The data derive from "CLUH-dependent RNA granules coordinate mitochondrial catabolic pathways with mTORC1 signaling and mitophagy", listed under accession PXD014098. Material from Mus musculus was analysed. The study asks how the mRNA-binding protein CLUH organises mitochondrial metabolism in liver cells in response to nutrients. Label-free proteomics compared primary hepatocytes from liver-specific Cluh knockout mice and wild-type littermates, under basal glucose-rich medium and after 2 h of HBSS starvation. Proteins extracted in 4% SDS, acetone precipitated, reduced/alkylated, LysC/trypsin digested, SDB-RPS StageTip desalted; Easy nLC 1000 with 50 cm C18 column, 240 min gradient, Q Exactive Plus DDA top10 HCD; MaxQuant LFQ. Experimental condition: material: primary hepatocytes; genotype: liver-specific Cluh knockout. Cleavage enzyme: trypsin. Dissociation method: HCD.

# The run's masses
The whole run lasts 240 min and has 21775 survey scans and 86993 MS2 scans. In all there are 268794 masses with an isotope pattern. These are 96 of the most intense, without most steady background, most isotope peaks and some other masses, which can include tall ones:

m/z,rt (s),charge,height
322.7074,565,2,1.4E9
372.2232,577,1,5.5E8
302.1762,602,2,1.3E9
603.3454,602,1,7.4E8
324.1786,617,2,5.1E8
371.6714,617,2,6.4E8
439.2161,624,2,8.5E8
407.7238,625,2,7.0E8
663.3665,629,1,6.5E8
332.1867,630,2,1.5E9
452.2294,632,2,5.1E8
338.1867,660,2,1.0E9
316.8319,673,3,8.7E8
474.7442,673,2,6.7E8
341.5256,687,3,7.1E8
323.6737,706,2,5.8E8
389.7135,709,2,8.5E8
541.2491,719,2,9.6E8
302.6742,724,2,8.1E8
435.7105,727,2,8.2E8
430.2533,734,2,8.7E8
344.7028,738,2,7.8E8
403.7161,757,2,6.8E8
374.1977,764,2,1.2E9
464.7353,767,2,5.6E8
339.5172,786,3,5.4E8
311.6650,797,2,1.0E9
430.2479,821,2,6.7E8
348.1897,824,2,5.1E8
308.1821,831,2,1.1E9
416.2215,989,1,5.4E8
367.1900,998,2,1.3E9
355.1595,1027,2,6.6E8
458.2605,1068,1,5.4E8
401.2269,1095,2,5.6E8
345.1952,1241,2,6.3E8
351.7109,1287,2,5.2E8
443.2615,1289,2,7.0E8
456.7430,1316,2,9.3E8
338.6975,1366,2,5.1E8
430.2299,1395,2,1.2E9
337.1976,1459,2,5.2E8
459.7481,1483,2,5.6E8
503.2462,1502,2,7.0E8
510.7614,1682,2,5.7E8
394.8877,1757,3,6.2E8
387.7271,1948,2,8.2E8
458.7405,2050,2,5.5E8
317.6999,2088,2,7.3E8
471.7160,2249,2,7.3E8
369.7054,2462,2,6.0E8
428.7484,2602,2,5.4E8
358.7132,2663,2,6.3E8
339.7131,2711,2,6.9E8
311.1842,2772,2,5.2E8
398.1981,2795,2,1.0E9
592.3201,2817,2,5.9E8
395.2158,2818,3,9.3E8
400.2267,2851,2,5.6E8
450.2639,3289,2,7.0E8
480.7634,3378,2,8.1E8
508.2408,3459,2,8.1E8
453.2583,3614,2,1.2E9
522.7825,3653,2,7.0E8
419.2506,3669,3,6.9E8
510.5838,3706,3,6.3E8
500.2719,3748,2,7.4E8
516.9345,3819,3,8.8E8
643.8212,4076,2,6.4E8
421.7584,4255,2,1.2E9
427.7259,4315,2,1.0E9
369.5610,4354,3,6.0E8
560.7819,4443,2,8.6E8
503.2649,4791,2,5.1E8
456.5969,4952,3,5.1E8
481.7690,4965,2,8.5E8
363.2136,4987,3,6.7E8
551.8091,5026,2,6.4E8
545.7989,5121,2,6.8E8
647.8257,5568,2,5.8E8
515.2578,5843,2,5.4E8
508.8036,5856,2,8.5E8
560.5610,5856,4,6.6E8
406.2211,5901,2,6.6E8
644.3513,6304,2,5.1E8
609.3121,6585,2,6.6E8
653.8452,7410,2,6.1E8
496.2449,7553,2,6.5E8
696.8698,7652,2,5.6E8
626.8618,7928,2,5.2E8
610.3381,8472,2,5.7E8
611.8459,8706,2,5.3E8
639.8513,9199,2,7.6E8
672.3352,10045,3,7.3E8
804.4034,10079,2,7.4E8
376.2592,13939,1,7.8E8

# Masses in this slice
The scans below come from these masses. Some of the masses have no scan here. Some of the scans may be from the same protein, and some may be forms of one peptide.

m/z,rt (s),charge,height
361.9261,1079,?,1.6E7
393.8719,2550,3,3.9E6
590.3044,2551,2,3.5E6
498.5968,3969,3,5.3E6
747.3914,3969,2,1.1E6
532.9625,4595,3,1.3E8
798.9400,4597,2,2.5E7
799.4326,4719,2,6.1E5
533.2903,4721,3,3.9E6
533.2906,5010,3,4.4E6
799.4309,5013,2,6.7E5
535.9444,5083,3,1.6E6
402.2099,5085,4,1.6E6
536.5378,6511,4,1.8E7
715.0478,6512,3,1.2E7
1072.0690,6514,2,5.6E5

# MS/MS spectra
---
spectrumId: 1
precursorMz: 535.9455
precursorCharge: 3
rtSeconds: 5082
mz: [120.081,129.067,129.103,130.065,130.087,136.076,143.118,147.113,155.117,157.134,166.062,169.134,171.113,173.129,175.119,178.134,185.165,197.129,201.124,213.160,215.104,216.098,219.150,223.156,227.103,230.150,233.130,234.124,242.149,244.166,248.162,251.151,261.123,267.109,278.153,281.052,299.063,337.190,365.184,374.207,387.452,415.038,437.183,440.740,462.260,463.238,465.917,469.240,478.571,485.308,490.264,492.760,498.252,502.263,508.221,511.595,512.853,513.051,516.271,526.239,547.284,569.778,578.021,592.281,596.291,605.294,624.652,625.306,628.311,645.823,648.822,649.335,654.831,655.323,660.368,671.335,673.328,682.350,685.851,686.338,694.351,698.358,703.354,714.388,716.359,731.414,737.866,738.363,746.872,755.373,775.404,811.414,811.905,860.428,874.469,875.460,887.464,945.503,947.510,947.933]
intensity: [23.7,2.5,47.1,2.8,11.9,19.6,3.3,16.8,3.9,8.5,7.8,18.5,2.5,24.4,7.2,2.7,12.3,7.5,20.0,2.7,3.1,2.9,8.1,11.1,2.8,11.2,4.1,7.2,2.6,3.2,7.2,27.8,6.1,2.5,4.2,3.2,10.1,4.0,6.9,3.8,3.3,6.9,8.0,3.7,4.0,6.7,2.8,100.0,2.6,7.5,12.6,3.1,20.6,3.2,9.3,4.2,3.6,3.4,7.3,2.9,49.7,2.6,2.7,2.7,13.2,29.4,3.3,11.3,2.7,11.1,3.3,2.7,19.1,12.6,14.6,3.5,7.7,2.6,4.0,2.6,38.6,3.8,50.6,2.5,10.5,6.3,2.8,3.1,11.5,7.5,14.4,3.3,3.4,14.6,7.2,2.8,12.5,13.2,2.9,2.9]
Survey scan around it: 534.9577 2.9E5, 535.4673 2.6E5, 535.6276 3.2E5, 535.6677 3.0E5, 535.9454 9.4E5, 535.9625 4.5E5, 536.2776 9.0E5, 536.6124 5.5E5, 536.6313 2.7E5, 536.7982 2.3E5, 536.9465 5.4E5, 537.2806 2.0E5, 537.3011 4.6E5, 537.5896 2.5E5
Peak identities: y11+++ at 469.240, y11++ at 703.354, y11-H2O++ at 694.351, y9++ at 605.294, a2+ at 173.129, immonium F at 120.081, y12+++ at 498.252, b2+ at 201.124, y10++ at 654.831, y9-H2O++ at 596.291, y12++ at 746.872, y10-H2O++ at 645.823, b12++ at 716.359, y1+ at 175.119, y3+ at 462.260, y6++ at 440.740, y12-NH3++ at 738.363, y12-H2O++ at 737.866, y8++ at 569.778
Best match: LSPVAEEFRDRMR
ID confidence: 0.99
Probably co-isolated: TKPYIQVDIGGGQTK [z=3] - y1+ at 147.113, b2+ at 230.150, y2+ at 248.162, b4+ at 490.264, y6+ at 547.284, y7+ at 660.368, b6+ at 731.414, y9+ at 874.469, b8+ at 945.503

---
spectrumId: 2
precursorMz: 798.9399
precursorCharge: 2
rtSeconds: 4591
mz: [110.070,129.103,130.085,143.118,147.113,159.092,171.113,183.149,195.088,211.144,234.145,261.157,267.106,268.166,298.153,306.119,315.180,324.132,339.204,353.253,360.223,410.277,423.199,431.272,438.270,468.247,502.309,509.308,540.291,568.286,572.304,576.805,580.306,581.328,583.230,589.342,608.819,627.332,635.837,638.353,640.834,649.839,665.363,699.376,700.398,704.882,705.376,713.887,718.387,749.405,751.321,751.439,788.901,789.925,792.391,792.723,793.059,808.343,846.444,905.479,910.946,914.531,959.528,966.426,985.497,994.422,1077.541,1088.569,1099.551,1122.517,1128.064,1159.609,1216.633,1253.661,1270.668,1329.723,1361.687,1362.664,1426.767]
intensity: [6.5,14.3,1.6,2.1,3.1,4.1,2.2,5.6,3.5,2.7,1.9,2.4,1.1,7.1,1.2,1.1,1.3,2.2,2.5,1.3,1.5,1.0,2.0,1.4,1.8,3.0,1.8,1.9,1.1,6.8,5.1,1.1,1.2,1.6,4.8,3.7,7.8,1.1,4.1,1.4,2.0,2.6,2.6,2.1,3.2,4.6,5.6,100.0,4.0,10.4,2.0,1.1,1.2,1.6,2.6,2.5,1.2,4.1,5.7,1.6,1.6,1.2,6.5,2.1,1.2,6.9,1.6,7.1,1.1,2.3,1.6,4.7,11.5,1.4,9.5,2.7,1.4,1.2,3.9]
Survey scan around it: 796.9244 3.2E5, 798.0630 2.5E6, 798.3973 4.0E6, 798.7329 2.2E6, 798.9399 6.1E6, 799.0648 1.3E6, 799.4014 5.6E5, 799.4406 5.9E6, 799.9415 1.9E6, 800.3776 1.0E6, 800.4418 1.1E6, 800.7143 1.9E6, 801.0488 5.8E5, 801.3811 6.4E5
Peak identities: y13++ at 713.887, y1-H2O+ at 129.103, y11+ at 1216.633, y14++ at 749.405, y11++ at 608.819, b3+ at 268.166, y9+ at 1088.569, y8+ at 959.528, y7+ at 846.444, y13-NH3++ at 705.376, internal-PL-CO at 183.149, y10+ at 1159.609, y13-H2O++ at 704.882, y6+ at 718.387, y13+ at 1426.767, y5+ at 589.342, y1+ at 147.113, internal-PLGAE at 468.247, internal-PL at 211.144, y12+ at 1329.723, y12++ at 665.363, internal-APLG at 339.204, b2+ at 171.113, a2+ at 143.118, b6+ at 509.308, y4+ at 502.309, b5+ at 438.270, internal-PLGAEL at 581.328, y1-NH3+ at 130.085, parent-H2O++ at 789.925, y3+ at 431.272, b7+ at 638.353, internal-SAR at 315.180, y10++ at 580.306, b8+ at 751.439, a5+ at 410.277
Best match: VAPLGAELQESARQK
ID confidence: 0.99

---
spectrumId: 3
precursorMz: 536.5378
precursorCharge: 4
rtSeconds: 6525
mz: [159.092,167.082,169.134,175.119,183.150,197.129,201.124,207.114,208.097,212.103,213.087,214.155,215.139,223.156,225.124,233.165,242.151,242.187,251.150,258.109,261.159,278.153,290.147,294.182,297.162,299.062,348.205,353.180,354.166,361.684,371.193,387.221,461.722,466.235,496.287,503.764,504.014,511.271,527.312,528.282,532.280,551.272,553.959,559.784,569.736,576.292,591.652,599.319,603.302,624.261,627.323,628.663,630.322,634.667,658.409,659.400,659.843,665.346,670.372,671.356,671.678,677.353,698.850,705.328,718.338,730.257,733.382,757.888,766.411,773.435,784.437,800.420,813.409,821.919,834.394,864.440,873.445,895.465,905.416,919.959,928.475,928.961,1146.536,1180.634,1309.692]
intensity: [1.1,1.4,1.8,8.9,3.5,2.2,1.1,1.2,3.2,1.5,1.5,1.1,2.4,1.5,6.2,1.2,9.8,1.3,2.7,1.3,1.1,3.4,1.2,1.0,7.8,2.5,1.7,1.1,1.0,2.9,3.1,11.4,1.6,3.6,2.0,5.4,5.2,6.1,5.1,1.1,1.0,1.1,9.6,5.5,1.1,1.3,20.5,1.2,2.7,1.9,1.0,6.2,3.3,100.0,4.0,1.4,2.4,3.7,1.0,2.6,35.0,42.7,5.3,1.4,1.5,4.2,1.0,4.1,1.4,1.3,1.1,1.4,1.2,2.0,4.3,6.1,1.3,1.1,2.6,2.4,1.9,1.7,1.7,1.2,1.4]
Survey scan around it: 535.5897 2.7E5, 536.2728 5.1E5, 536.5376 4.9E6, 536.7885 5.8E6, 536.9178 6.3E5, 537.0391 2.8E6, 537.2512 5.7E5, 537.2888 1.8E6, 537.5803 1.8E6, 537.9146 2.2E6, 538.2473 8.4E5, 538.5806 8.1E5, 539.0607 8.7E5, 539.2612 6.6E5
Peak identities: y16+++ at 634.667, y17+++ at 677.353, y15+++ at 591.652, b2+ at 242.151, y14+++ at 553.959, y1+ at 175.119, y4++ at 297.162, b2-NH3+ at 225.124, y13+++ at 511.271, y9++ at 559.784, y13-NH3++ at 757.888, b3+ at 371.193, y5++ at 361.684, y10++ at 603.302, y7-NH3+ at 905.416, y11++ at 659.843, internal-PV at 197.129, y14-NH3++ at 821.919, internal-PV-CO at 169.134, y7++ at 461.722, y13++ at 766.411, y5-NH3+ at 705.328, y4-NH3+ at 576.292, internal-QE at 258.109, y2+ at 290.147, b3-H2O+ at 353.180, y9-NH3++ at 551.272, a2+ at 214.155, internal-LS at 201.124, parent-NH3++++ at 532.280, b3-NH3+ at 354.166
Best match: LQELQGRLSPVAEEFRDR
ID confidence: 0.99

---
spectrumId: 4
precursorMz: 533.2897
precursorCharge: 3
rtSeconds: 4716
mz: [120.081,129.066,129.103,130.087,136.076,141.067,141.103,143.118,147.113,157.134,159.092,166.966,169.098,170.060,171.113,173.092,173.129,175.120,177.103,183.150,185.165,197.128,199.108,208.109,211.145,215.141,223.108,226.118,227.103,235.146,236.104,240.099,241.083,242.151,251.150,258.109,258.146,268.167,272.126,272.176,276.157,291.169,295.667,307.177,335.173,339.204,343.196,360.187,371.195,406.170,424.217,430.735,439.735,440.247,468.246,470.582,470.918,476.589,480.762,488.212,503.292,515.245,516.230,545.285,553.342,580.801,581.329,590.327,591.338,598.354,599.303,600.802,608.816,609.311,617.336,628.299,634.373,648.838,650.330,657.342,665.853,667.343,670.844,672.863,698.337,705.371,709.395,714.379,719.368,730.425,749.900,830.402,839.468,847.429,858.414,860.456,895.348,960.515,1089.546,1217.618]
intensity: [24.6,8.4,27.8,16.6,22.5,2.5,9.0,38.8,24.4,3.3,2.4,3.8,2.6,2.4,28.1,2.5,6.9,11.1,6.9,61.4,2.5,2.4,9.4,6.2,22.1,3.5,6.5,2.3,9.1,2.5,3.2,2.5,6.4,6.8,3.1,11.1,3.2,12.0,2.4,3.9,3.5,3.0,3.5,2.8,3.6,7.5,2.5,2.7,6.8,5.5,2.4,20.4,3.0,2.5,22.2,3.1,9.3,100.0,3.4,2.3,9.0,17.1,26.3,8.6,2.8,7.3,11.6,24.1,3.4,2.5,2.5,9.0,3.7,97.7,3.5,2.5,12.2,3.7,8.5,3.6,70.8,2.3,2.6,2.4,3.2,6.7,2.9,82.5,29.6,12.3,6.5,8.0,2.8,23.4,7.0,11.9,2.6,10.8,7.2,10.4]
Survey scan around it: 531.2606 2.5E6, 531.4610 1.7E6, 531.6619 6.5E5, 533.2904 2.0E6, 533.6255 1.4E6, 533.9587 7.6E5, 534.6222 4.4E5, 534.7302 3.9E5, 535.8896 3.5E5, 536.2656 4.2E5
Against scan 2, this peptide measures about 0.98 Da heavier. Recurring here: that scan's b2+, b3+ and y1+. Shifted by that mass: scan 2's y4+ to 503.292, y5+ to 590.327, y6+ to 719.368, y7+ to 847.429, y8+ to 960.515.
Peak identities: y13+++ at 476.589, y11++ at 609.311, y13++ at 714.379, y12++ at 665.853, internal-PL-CO at 183.150, a2+ at 143.118, y6+ at 719.368, b2+ at 171.113, y1-H2O+ at 129.103, y1+ at 147.113, y5+ at 590.327, y7+ at 847.429, internal-PLGAE at 468.246, internal-PL at 211.145, y1-NH3+ at 130.087, b3+ at 268.167, internal-PLGAEL at 581.329, internal-QE at 258.109, y8+ at 960.515, y11+ at 1217.618, y11-NH3++ at 600.802, y4+ at 503.292, internal-AP-CO at 141.103, y9++ at 545.285, internal-GA at 129.066, y7-NH3+ at 830.402, internal-APLG at 339.204, y10++ at 580.801, y9+ at 1089.546, internal-ELQ at 371.195, internal-LQ at 242.151, y13-H2O++ at 705.371, y14++ at 749.900, y12-NH3++ at 657.342, y5++ at 295.667, y2+ at 276.157, y8++ at 480.762, y2-H2O+ at 258.146, y6++ at 360.187, internal-AP at 169.098, internal-QE-H2O at 240.099, y7++ at 424.217
Best match: VAPLGAELQESARQ(+0.98)K
ID confidence: 0.99

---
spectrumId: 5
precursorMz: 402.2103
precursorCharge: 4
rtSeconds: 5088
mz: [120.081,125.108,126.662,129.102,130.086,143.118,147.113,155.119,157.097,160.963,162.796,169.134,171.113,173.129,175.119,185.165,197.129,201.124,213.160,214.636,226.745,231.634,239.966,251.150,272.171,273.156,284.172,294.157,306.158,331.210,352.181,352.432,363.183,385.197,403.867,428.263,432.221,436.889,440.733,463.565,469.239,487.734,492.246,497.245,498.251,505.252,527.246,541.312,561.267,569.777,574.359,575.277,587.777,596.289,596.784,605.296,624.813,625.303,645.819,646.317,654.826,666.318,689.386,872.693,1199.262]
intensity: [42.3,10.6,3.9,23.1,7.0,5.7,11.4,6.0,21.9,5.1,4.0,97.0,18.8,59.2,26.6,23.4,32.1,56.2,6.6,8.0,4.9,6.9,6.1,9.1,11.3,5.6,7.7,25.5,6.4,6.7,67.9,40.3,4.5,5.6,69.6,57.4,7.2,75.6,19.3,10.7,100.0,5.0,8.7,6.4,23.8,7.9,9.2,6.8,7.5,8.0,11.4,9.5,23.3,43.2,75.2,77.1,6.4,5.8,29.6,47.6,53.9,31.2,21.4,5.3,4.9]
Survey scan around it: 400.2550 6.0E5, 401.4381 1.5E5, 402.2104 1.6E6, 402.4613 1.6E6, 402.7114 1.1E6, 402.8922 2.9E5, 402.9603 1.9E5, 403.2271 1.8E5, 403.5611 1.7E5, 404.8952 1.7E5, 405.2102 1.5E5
The same neutral mass as scan 1, at another charge and at about the same time. Shared peaks include scan 1's b2+, y1+, y6++, y8++, y9++, y10++, y11+++ and y12+++.
Peak identities: y11+++ at 469.239, internal-PV-CO at 169.134, y9++ at 605.296, y10+++ at 436.889, y9-NH3++ at 596.784, y9+++ at 403.867, y11++++ at 352.181, a2+ at 173.129, b2+ at 201.124, y10++ at 654.826, y10-NH3++ at 646.317, y9-H2O++ at 596.289, immonium F at 120.081, y11++++ isotope at 352.432, internal-PV at 197.129, y10-H2O++ at 645.819, y1+ at 175.119, y6+++ at 294.157, y12+++ at 498.251, y6++ at 440.733, internal-VA at 171.113, y8++ at 569.777, y7++ at 505.252, y8-NH3++ at 561.267, y6-NH3++ at 432.221, y3++ at 231.634, y2+ at 306.158, internal-VA-CO at 143.118
Best match: LSPVAEEFRDRMR
ID confidence: 0.99

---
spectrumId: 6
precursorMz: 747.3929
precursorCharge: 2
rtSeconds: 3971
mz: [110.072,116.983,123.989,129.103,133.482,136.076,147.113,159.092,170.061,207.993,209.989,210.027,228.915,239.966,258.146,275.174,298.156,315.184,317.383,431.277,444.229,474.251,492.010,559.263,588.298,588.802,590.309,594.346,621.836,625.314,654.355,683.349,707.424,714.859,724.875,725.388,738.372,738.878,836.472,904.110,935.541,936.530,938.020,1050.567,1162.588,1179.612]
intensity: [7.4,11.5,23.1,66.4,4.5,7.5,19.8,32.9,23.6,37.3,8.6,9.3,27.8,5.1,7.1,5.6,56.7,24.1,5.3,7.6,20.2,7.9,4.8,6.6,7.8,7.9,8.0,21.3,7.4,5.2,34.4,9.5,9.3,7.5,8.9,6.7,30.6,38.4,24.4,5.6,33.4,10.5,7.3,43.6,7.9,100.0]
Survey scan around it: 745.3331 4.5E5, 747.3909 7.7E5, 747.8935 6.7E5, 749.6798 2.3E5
Peak identities: y9+ at 1179.612, y1-H2O+ at 129.103, b2-NH3+ at 298.156, y8+ at 1050.567, parent-NH3++ at 738.878, y10++ at 654.355, y7+ at 935.541, immonium W at 159.092, y6+ at 836.472, b2+ at 315.184, y4+ at 594.346, b3+ at 444.229, y1+ at 147.113, y5+ at 707.424, y9++ at 590.309, y9-NH3+ at 1162.588, y3+ at 431.277, immonium Y at 136.076, y2-NH3+ at 258.146, y2+ at 275.174
Best match: WKEDVELYRQK
ID confidence: 0.99

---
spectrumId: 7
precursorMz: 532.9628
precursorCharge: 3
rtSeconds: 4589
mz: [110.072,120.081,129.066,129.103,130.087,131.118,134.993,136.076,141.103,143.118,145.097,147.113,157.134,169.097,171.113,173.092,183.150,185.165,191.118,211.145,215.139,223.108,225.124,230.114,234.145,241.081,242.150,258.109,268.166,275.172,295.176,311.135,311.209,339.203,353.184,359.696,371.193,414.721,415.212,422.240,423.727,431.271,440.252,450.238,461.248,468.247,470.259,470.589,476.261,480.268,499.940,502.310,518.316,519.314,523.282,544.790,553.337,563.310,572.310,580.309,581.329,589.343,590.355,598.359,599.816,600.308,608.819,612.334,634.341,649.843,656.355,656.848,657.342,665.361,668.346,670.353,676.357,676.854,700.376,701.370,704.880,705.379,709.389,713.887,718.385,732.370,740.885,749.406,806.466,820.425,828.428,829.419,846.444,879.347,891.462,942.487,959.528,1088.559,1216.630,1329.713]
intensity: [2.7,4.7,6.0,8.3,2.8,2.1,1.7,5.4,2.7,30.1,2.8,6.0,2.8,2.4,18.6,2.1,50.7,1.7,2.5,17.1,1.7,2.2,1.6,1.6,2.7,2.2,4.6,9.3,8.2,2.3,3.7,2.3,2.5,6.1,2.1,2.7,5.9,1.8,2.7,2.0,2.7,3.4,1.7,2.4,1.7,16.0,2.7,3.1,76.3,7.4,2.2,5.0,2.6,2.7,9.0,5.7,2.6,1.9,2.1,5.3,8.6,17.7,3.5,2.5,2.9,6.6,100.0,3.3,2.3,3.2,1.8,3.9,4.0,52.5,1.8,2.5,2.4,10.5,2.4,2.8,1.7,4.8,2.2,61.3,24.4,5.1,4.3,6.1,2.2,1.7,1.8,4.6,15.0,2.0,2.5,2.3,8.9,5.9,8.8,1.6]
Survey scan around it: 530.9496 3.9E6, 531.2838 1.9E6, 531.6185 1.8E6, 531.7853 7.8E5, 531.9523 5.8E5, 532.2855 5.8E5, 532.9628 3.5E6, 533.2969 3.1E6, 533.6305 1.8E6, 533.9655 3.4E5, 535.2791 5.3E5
Same neutral mass as scan 2, at another charge and at about the same time. Shared peaks include that scan's y8+, y10++, y11+, y11++, y12+, y12++, y13++ and y14++.
Peak identities: y11++ at 608.819, y13+++ at 476.261, y13++ at 713.887, y12++ at 665.361, internal-PL-CO at 183.150, a2+ at 143.118, y6+ at 718.385, b2+ at 171.113, y5+ at 589.343, internal-PL at 211.145, internal-PLGAE at 468.247, y7+ at 846.444, internal-QE at 258.109, y8+ at 959.528, y11+ at 1216.630, internal-PLGAEL at 581.329, y1-H2O+ at 129.103, b3+ at 268.166, y8++ at 480.268, y11-NH3++ at 600.308, internal-APLG at 339.203, y14++ at 749.406, internal-GA at 129.066, y1+ at 147.113, internal-ELQ at 371.193, y9++ at 544.790, y10++ at 580.309, y4+ at 502.310, y13-NH3++ at 705.379, y7-NH3+ at 829.419, internal-LQ at 242.150, y12-NH3++ at 656.848, y5++ at 295.176, y3+ at 431.271, y11-H2O++ at 599.816, y1-NH3+ at 130.087, y7-NH3++ at 415.212, internal-AP-CO at 141.103, y7++ at 423.727, y6++ at 359.696, y6-H2O+ at 700.376, internal-AP at 169.097, y2+ at 275.172, y14+++ at 499.940, internal-ELQ-H2O at 353.184, y12-H2O++ at 656.355, y7-H2O+ at 828.428, y7-H2O++ at 414.721, y13-H2O++ at 704.880, internal-QE-CO at 230.114, y12+ at 1329.713
Best match: VAPLGAELQESARQK
ID confidence: 0.99

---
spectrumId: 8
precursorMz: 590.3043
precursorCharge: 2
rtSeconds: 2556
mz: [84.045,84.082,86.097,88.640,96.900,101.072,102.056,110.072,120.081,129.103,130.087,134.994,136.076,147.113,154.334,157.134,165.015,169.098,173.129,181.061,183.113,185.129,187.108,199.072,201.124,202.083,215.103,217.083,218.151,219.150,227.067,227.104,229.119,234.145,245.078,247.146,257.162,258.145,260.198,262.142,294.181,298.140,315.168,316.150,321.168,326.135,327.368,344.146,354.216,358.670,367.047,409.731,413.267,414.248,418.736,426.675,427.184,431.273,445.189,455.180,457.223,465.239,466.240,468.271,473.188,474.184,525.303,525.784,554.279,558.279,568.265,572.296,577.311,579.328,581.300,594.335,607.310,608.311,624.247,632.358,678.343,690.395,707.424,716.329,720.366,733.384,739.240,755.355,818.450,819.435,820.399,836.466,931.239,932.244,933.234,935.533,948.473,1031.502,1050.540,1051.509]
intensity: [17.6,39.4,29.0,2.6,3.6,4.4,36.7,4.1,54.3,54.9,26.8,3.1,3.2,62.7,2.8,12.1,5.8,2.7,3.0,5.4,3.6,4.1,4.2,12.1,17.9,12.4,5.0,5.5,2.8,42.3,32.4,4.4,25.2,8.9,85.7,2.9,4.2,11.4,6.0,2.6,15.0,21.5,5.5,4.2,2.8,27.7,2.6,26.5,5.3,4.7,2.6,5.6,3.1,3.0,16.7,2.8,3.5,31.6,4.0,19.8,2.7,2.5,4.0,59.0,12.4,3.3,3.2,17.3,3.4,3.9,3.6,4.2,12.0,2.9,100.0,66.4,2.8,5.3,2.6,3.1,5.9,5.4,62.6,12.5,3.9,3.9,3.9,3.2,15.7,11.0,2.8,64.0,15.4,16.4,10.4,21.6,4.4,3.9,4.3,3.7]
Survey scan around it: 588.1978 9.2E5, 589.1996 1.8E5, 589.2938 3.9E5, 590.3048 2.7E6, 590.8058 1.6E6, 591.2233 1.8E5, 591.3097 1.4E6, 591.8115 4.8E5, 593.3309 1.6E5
Against scan 6, the neutral mass is about 314.18 Da lighter. Shared peaks include that scan's y1+, y3+, y4+, y5+, y6+ and y7+.
Peak identities: parent-H2O++ at 581.300, b2+ at 245.078, y4+ at 594.335, y6+ at 836.466, y1+ at 147.113, y5+ at 707.424, y7++ at 468.271, y1-H2O+ at 129.103, immonium K-NH3 at 84.082, a1+ at 102.056, b2-H2O+ at 227.067, y3+ at 431.273, immonium L/I at 86.097, b3-H2O+ at 326.135, y1-NH3+ at 130.087, b3+ at 344.146, internal-VE at 229.119, y7+ at 935.533, b4-H2O+ at 455.180, internal-VE-CO at 201.124, immonium E-H2O at 84.045, y8++ at 525.784, y6++ at 418.736, y6-H2O+ at 818.450, b4+ at 473.188, y4-NH3+ at 577.311, y2-NH3+ at 258.145, y6-NH3+ at 819.435, y6-H2O++ at 409.731, a2+ at 217.083, y5-NH3+ at 690.395, y5++ at 354.216, internal-DV at 215.103, immonium Q at 101.072, internal-DV-CO at 187.108, a3+ at 316.150, y2-H2O+ at 257.162, b5-H2O+ at 568.265, immonium Y at 136.076, y3-NH3+ at 414.248
Best match: EDVELYRQK
ID confidence: 0.99

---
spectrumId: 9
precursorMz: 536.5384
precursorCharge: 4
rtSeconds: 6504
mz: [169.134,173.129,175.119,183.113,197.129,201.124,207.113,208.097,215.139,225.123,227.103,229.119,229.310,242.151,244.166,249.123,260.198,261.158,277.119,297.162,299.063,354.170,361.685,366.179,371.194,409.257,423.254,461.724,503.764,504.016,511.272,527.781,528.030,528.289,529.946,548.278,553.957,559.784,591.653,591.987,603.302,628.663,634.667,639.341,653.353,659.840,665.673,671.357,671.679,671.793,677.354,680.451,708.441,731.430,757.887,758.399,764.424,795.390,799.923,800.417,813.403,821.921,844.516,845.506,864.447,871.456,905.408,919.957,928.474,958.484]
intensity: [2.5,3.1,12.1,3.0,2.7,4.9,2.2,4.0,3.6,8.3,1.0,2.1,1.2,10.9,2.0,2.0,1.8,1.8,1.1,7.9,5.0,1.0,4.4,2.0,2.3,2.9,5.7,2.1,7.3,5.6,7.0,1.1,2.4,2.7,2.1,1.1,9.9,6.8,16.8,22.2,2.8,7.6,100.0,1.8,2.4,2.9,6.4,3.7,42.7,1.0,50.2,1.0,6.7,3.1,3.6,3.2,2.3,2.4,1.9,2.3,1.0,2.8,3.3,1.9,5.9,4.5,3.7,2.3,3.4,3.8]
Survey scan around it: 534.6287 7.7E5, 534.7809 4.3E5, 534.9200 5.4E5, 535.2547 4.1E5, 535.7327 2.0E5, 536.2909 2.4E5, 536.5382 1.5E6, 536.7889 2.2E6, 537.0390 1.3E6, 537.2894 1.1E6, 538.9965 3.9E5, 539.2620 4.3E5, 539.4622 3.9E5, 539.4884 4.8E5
The same precursor as scan 3 and at about the same time. The peaks in common include that scan's y9++, y10++, y11++, y13+++, y14+++, y15+++, y16+++ and y17+++.
Peak identities: y16+++ at 634.667, y17+++ at 677.354, y15+++ isotope at 591.987, y15+++ at 591.653, y1+ at 175.119, b2+ at 242.151, y14+++ at 553.957, b2-NH3+ at 225.123, y4++ at 297.162, y13+++ at 511.272, y9++ at 559.784, internal-LS at 201.124, y5++ at 361.685, y7-NH3+ at 905.408, y13-NH3++ at 757.887, internal-LS-CO at 173.129, internal-LS-H2O at 183.113, y11++ at 659.840, y14-NH3++ at 821.921, y10++ at 603.302, internal-PV at 197.129, internal-PV-CO at 169.134, b3+ at 371.194, y7++ at 461.724, internal-EF-CO at 249.123, internal-EF at 277.119, b3-NH3+ at 354.170
Best match: LQELQGRLSPVAEEFRDR
ID confidence: 0.99

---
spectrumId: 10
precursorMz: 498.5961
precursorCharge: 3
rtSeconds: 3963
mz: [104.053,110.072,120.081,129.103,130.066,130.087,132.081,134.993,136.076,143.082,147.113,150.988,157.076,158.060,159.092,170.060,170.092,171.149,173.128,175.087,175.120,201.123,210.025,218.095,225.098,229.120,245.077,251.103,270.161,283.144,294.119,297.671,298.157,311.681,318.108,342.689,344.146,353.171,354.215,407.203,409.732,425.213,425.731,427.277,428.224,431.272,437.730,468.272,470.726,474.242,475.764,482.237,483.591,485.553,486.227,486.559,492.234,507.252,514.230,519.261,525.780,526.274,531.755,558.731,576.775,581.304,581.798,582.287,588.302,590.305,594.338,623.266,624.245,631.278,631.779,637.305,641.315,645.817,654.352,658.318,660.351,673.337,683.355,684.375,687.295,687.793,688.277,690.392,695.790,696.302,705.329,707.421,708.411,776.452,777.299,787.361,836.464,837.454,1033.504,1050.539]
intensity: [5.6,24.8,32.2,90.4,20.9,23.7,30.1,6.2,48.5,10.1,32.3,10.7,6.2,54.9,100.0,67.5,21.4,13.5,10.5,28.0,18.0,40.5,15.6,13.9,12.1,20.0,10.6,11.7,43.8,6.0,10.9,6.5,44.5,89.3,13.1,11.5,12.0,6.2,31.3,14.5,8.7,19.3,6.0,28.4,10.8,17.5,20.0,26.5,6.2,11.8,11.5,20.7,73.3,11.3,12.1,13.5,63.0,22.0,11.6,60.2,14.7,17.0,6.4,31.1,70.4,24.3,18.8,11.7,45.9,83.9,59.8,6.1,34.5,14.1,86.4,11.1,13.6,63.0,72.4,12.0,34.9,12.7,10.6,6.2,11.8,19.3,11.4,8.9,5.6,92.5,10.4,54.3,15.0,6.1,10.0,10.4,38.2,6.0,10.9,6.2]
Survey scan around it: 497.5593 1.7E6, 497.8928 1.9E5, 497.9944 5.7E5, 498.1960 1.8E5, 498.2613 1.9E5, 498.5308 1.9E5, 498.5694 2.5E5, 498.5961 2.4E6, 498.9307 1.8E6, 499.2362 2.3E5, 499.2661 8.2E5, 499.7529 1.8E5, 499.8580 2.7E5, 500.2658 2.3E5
Same neutral mass as scan 6, at another charge and at about the same time. Recurring here: scan 6's y1+, y3+, y4+, y5+, y6+, y9++ and y10++.
Peak identities: immonium W at 159.092, y1-H2O+ at 129.103, y9++ at 590.305, y10++ at 654.352, y4+ at 594.338, y5+ at 707.421, immonium Y at 136.076, b2-NH3+ at 298.157, y6+ at 836.464, y1+ at 147.113, y5++ at 354.215, y7++ at 468.272, y9-H2O++ at 581.304, y1-NH3+ at 130.087, y9-NH3++ at 581.798, y3+ at 431.272, y8++ at 525.780, internal-EDV at 344.146, b5+ at 658.318, b6+ at 787.361, y5-NH3+ at 690.392, y6-H2O++ at 409.732, y4++ at 297.671
Best match: WKEDVELYRQK
ID confidence: 0.99

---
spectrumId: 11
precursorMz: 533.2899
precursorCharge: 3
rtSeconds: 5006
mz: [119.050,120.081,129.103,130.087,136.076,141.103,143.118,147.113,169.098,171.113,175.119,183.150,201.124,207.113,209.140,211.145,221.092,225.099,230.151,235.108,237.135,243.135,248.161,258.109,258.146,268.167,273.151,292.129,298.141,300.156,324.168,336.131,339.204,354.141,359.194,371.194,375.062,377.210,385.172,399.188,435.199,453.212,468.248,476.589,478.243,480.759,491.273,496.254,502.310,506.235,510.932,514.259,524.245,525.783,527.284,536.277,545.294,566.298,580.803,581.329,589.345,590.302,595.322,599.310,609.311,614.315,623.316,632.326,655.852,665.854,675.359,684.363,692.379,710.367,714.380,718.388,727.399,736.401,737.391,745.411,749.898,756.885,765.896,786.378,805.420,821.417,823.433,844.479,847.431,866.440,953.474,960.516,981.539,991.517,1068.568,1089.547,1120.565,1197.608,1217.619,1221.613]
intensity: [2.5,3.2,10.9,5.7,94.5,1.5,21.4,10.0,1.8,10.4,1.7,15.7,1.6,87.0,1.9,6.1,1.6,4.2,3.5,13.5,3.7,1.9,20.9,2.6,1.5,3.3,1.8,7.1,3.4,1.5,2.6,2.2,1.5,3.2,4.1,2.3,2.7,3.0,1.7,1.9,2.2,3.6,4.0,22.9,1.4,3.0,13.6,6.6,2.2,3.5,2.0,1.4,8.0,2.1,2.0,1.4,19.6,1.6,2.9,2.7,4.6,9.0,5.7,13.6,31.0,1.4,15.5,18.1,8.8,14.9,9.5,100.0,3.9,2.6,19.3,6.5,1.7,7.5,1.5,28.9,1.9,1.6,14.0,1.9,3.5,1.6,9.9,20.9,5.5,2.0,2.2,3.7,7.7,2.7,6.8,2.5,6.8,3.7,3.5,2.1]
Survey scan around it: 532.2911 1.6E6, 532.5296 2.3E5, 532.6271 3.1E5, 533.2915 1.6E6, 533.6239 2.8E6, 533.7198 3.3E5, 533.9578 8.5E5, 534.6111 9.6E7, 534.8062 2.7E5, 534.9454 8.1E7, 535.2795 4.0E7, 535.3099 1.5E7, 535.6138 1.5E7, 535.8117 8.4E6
The same precursor as scan 4, but 5 min later. A modification may sit on another residue here, which would move the fragments between the two sites. The peaks in common include scan 4's y9+, y10++, y11+, y11++, y12++, y13++, y13+++ and y14++.
Peak identities: y11++ at 609.311, y13+++ at 476.589, a2+ at 143.118, y13++ at 714.380, y12++ at 665.854, y1-H2O+ at 129.103, b2+ at 171.113, y1+ at 147.113, y6+ at 718.388, y1-NH3+ at 130.087, y7+ at 847.431, y5+ at 589.345, y8+ at 960.516, y11+ at 1217.619, b3+ at 268.167, y8++ at 480.759, y10++ at 580.803, b10-H2O+ at 991.517, y9+ at 1089.547, y4+ at 502.310, parent-H2O+++ at 527.284, y14++ at 749.898, y2-NH3+ at 258.146, y9-H2O++ at 536.277
Best match: VAPLGAELQ(+0.98)ESARQK
ID confidence: 0.99

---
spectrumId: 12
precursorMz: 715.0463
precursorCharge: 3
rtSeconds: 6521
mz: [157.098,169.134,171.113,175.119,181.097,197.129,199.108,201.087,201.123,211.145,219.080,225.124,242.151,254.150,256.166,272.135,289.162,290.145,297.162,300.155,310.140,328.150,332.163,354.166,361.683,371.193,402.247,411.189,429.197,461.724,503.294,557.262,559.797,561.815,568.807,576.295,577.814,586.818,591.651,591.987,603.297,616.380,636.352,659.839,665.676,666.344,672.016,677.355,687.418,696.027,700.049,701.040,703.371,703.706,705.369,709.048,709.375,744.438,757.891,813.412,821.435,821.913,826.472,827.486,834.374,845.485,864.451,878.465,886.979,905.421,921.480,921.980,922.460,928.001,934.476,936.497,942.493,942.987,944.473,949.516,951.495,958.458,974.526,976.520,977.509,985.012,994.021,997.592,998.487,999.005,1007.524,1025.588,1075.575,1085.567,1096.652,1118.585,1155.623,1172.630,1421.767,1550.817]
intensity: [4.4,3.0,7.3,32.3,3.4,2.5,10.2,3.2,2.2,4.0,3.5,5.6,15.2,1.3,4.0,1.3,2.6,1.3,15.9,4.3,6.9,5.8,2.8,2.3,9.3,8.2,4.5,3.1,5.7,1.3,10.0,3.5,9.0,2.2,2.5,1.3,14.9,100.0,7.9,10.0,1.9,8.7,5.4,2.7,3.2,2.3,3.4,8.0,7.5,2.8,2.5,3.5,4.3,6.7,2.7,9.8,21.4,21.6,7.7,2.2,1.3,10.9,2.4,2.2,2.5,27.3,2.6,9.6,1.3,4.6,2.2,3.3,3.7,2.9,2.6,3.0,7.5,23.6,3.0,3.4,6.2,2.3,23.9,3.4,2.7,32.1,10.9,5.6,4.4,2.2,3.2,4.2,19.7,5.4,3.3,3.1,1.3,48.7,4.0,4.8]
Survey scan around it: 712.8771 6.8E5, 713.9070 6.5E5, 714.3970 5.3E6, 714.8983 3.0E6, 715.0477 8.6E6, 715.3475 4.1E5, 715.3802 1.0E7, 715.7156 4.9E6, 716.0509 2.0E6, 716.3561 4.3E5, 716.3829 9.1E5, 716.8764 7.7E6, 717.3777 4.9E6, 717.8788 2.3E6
The same neutral mass as scan 3, at another charge and at about the same time. Shared peaks include that scan's y2+, y4++, y5++, y7++, y10++, y11++, y15+++ and y17+++.
Peak identities: y1+ at 175.119, b17++ at 985.012, y16-NH3++ at 942.987, parent-NH3+++ at 709.375, y4++ at 297.162, b2+ at 242.151, y14-NH3++ at 821.913, y15+++ isotope at 591.987, parent-H2O+++ at 709.048, y15-NH3++ at 878.465, y5++ at 361.683, b3+ at 371.193, y17+++ at 677.355, y15+++ at 591.651, y13-NH3++ at 757.891, y16-H2O++ at 942.493, y16++ at 951.495, internal-VAEE at 429.197, b2-NH3+ at 225.124, b14+ at 1550.817, y7-NH3+ at 905.421, internal-VAE at 300.155, b9+ at 1025.588, b13+ at 1421.767, y11++ at 659.839, y6-NH3+ at 834.374, b3-NH3+ at 354.166, b10++ at 561.815, y10++ at 603.297, y15++ at 886.979, y7++ at 461.724, y14-H2O++ at 821.435, y2-H2O+ at 272.135, y4-NH3+ at 576.295, y2+ at 290.145
Best match: LQELQGRLSPVAEEFRDR
ID confidence: 0.99
Probably co-isolated: VGVPTETGALTLNR [z=2] - b2+ at 157.098, b3+ at 256.166, y2+ at 289.162, y3+ at 402.247, y4+ at 503.294, y5+ at 616.380, y6+ at 687.418, y7+ at 744.438, y8+ at 845.485, y9+ at 974.526, y10+ at 1075.575, y11+ at 1172.630

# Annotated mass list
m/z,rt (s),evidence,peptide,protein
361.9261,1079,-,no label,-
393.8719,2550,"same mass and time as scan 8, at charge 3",EDVELYRQK,Apoa1
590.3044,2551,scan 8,EDVELYRQK,Apoa1
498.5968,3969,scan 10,WKEDVELYRQK,Apoa1
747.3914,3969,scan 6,WKEDVELYRQK,Apoa1
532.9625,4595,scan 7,VAPLGAELQESARQK,Apoa1
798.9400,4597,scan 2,VAPLGAELQESARQK,Apoa1
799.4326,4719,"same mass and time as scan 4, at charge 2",VAPLGAELQESARQ(+0.98)K,Apoa1
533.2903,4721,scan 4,VAPLGAELQESARQ(+0.98)K,Apoa1
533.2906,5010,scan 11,VAPLGAELQ(+0.98)ESARQK,Apoa1
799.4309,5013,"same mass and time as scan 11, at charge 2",VAPLGAELQ(+0.98)ESARQK,Apoa1
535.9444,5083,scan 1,LSPVAEEFRDRMR,Apoa1
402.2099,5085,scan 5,LSPVAEEFRDRMR,Apoa1
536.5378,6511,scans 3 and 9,LQELQGRLSPVAEEFRDR,Apoa1
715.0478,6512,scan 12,LQELQGRLSPVAEEFRDR,Apoa1
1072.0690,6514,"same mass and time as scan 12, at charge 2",LQELQGRLSPVAEEFRDR,Apoa1

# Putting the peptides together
- Scans 1, 2, 3, 4, 5, 6, 7, 8, 9, 10, 11 and 12: 5 peptides of Apolipoprotein A-I (Apoa1, Q00623). These scans cover residues 131-176 of its 264 residues.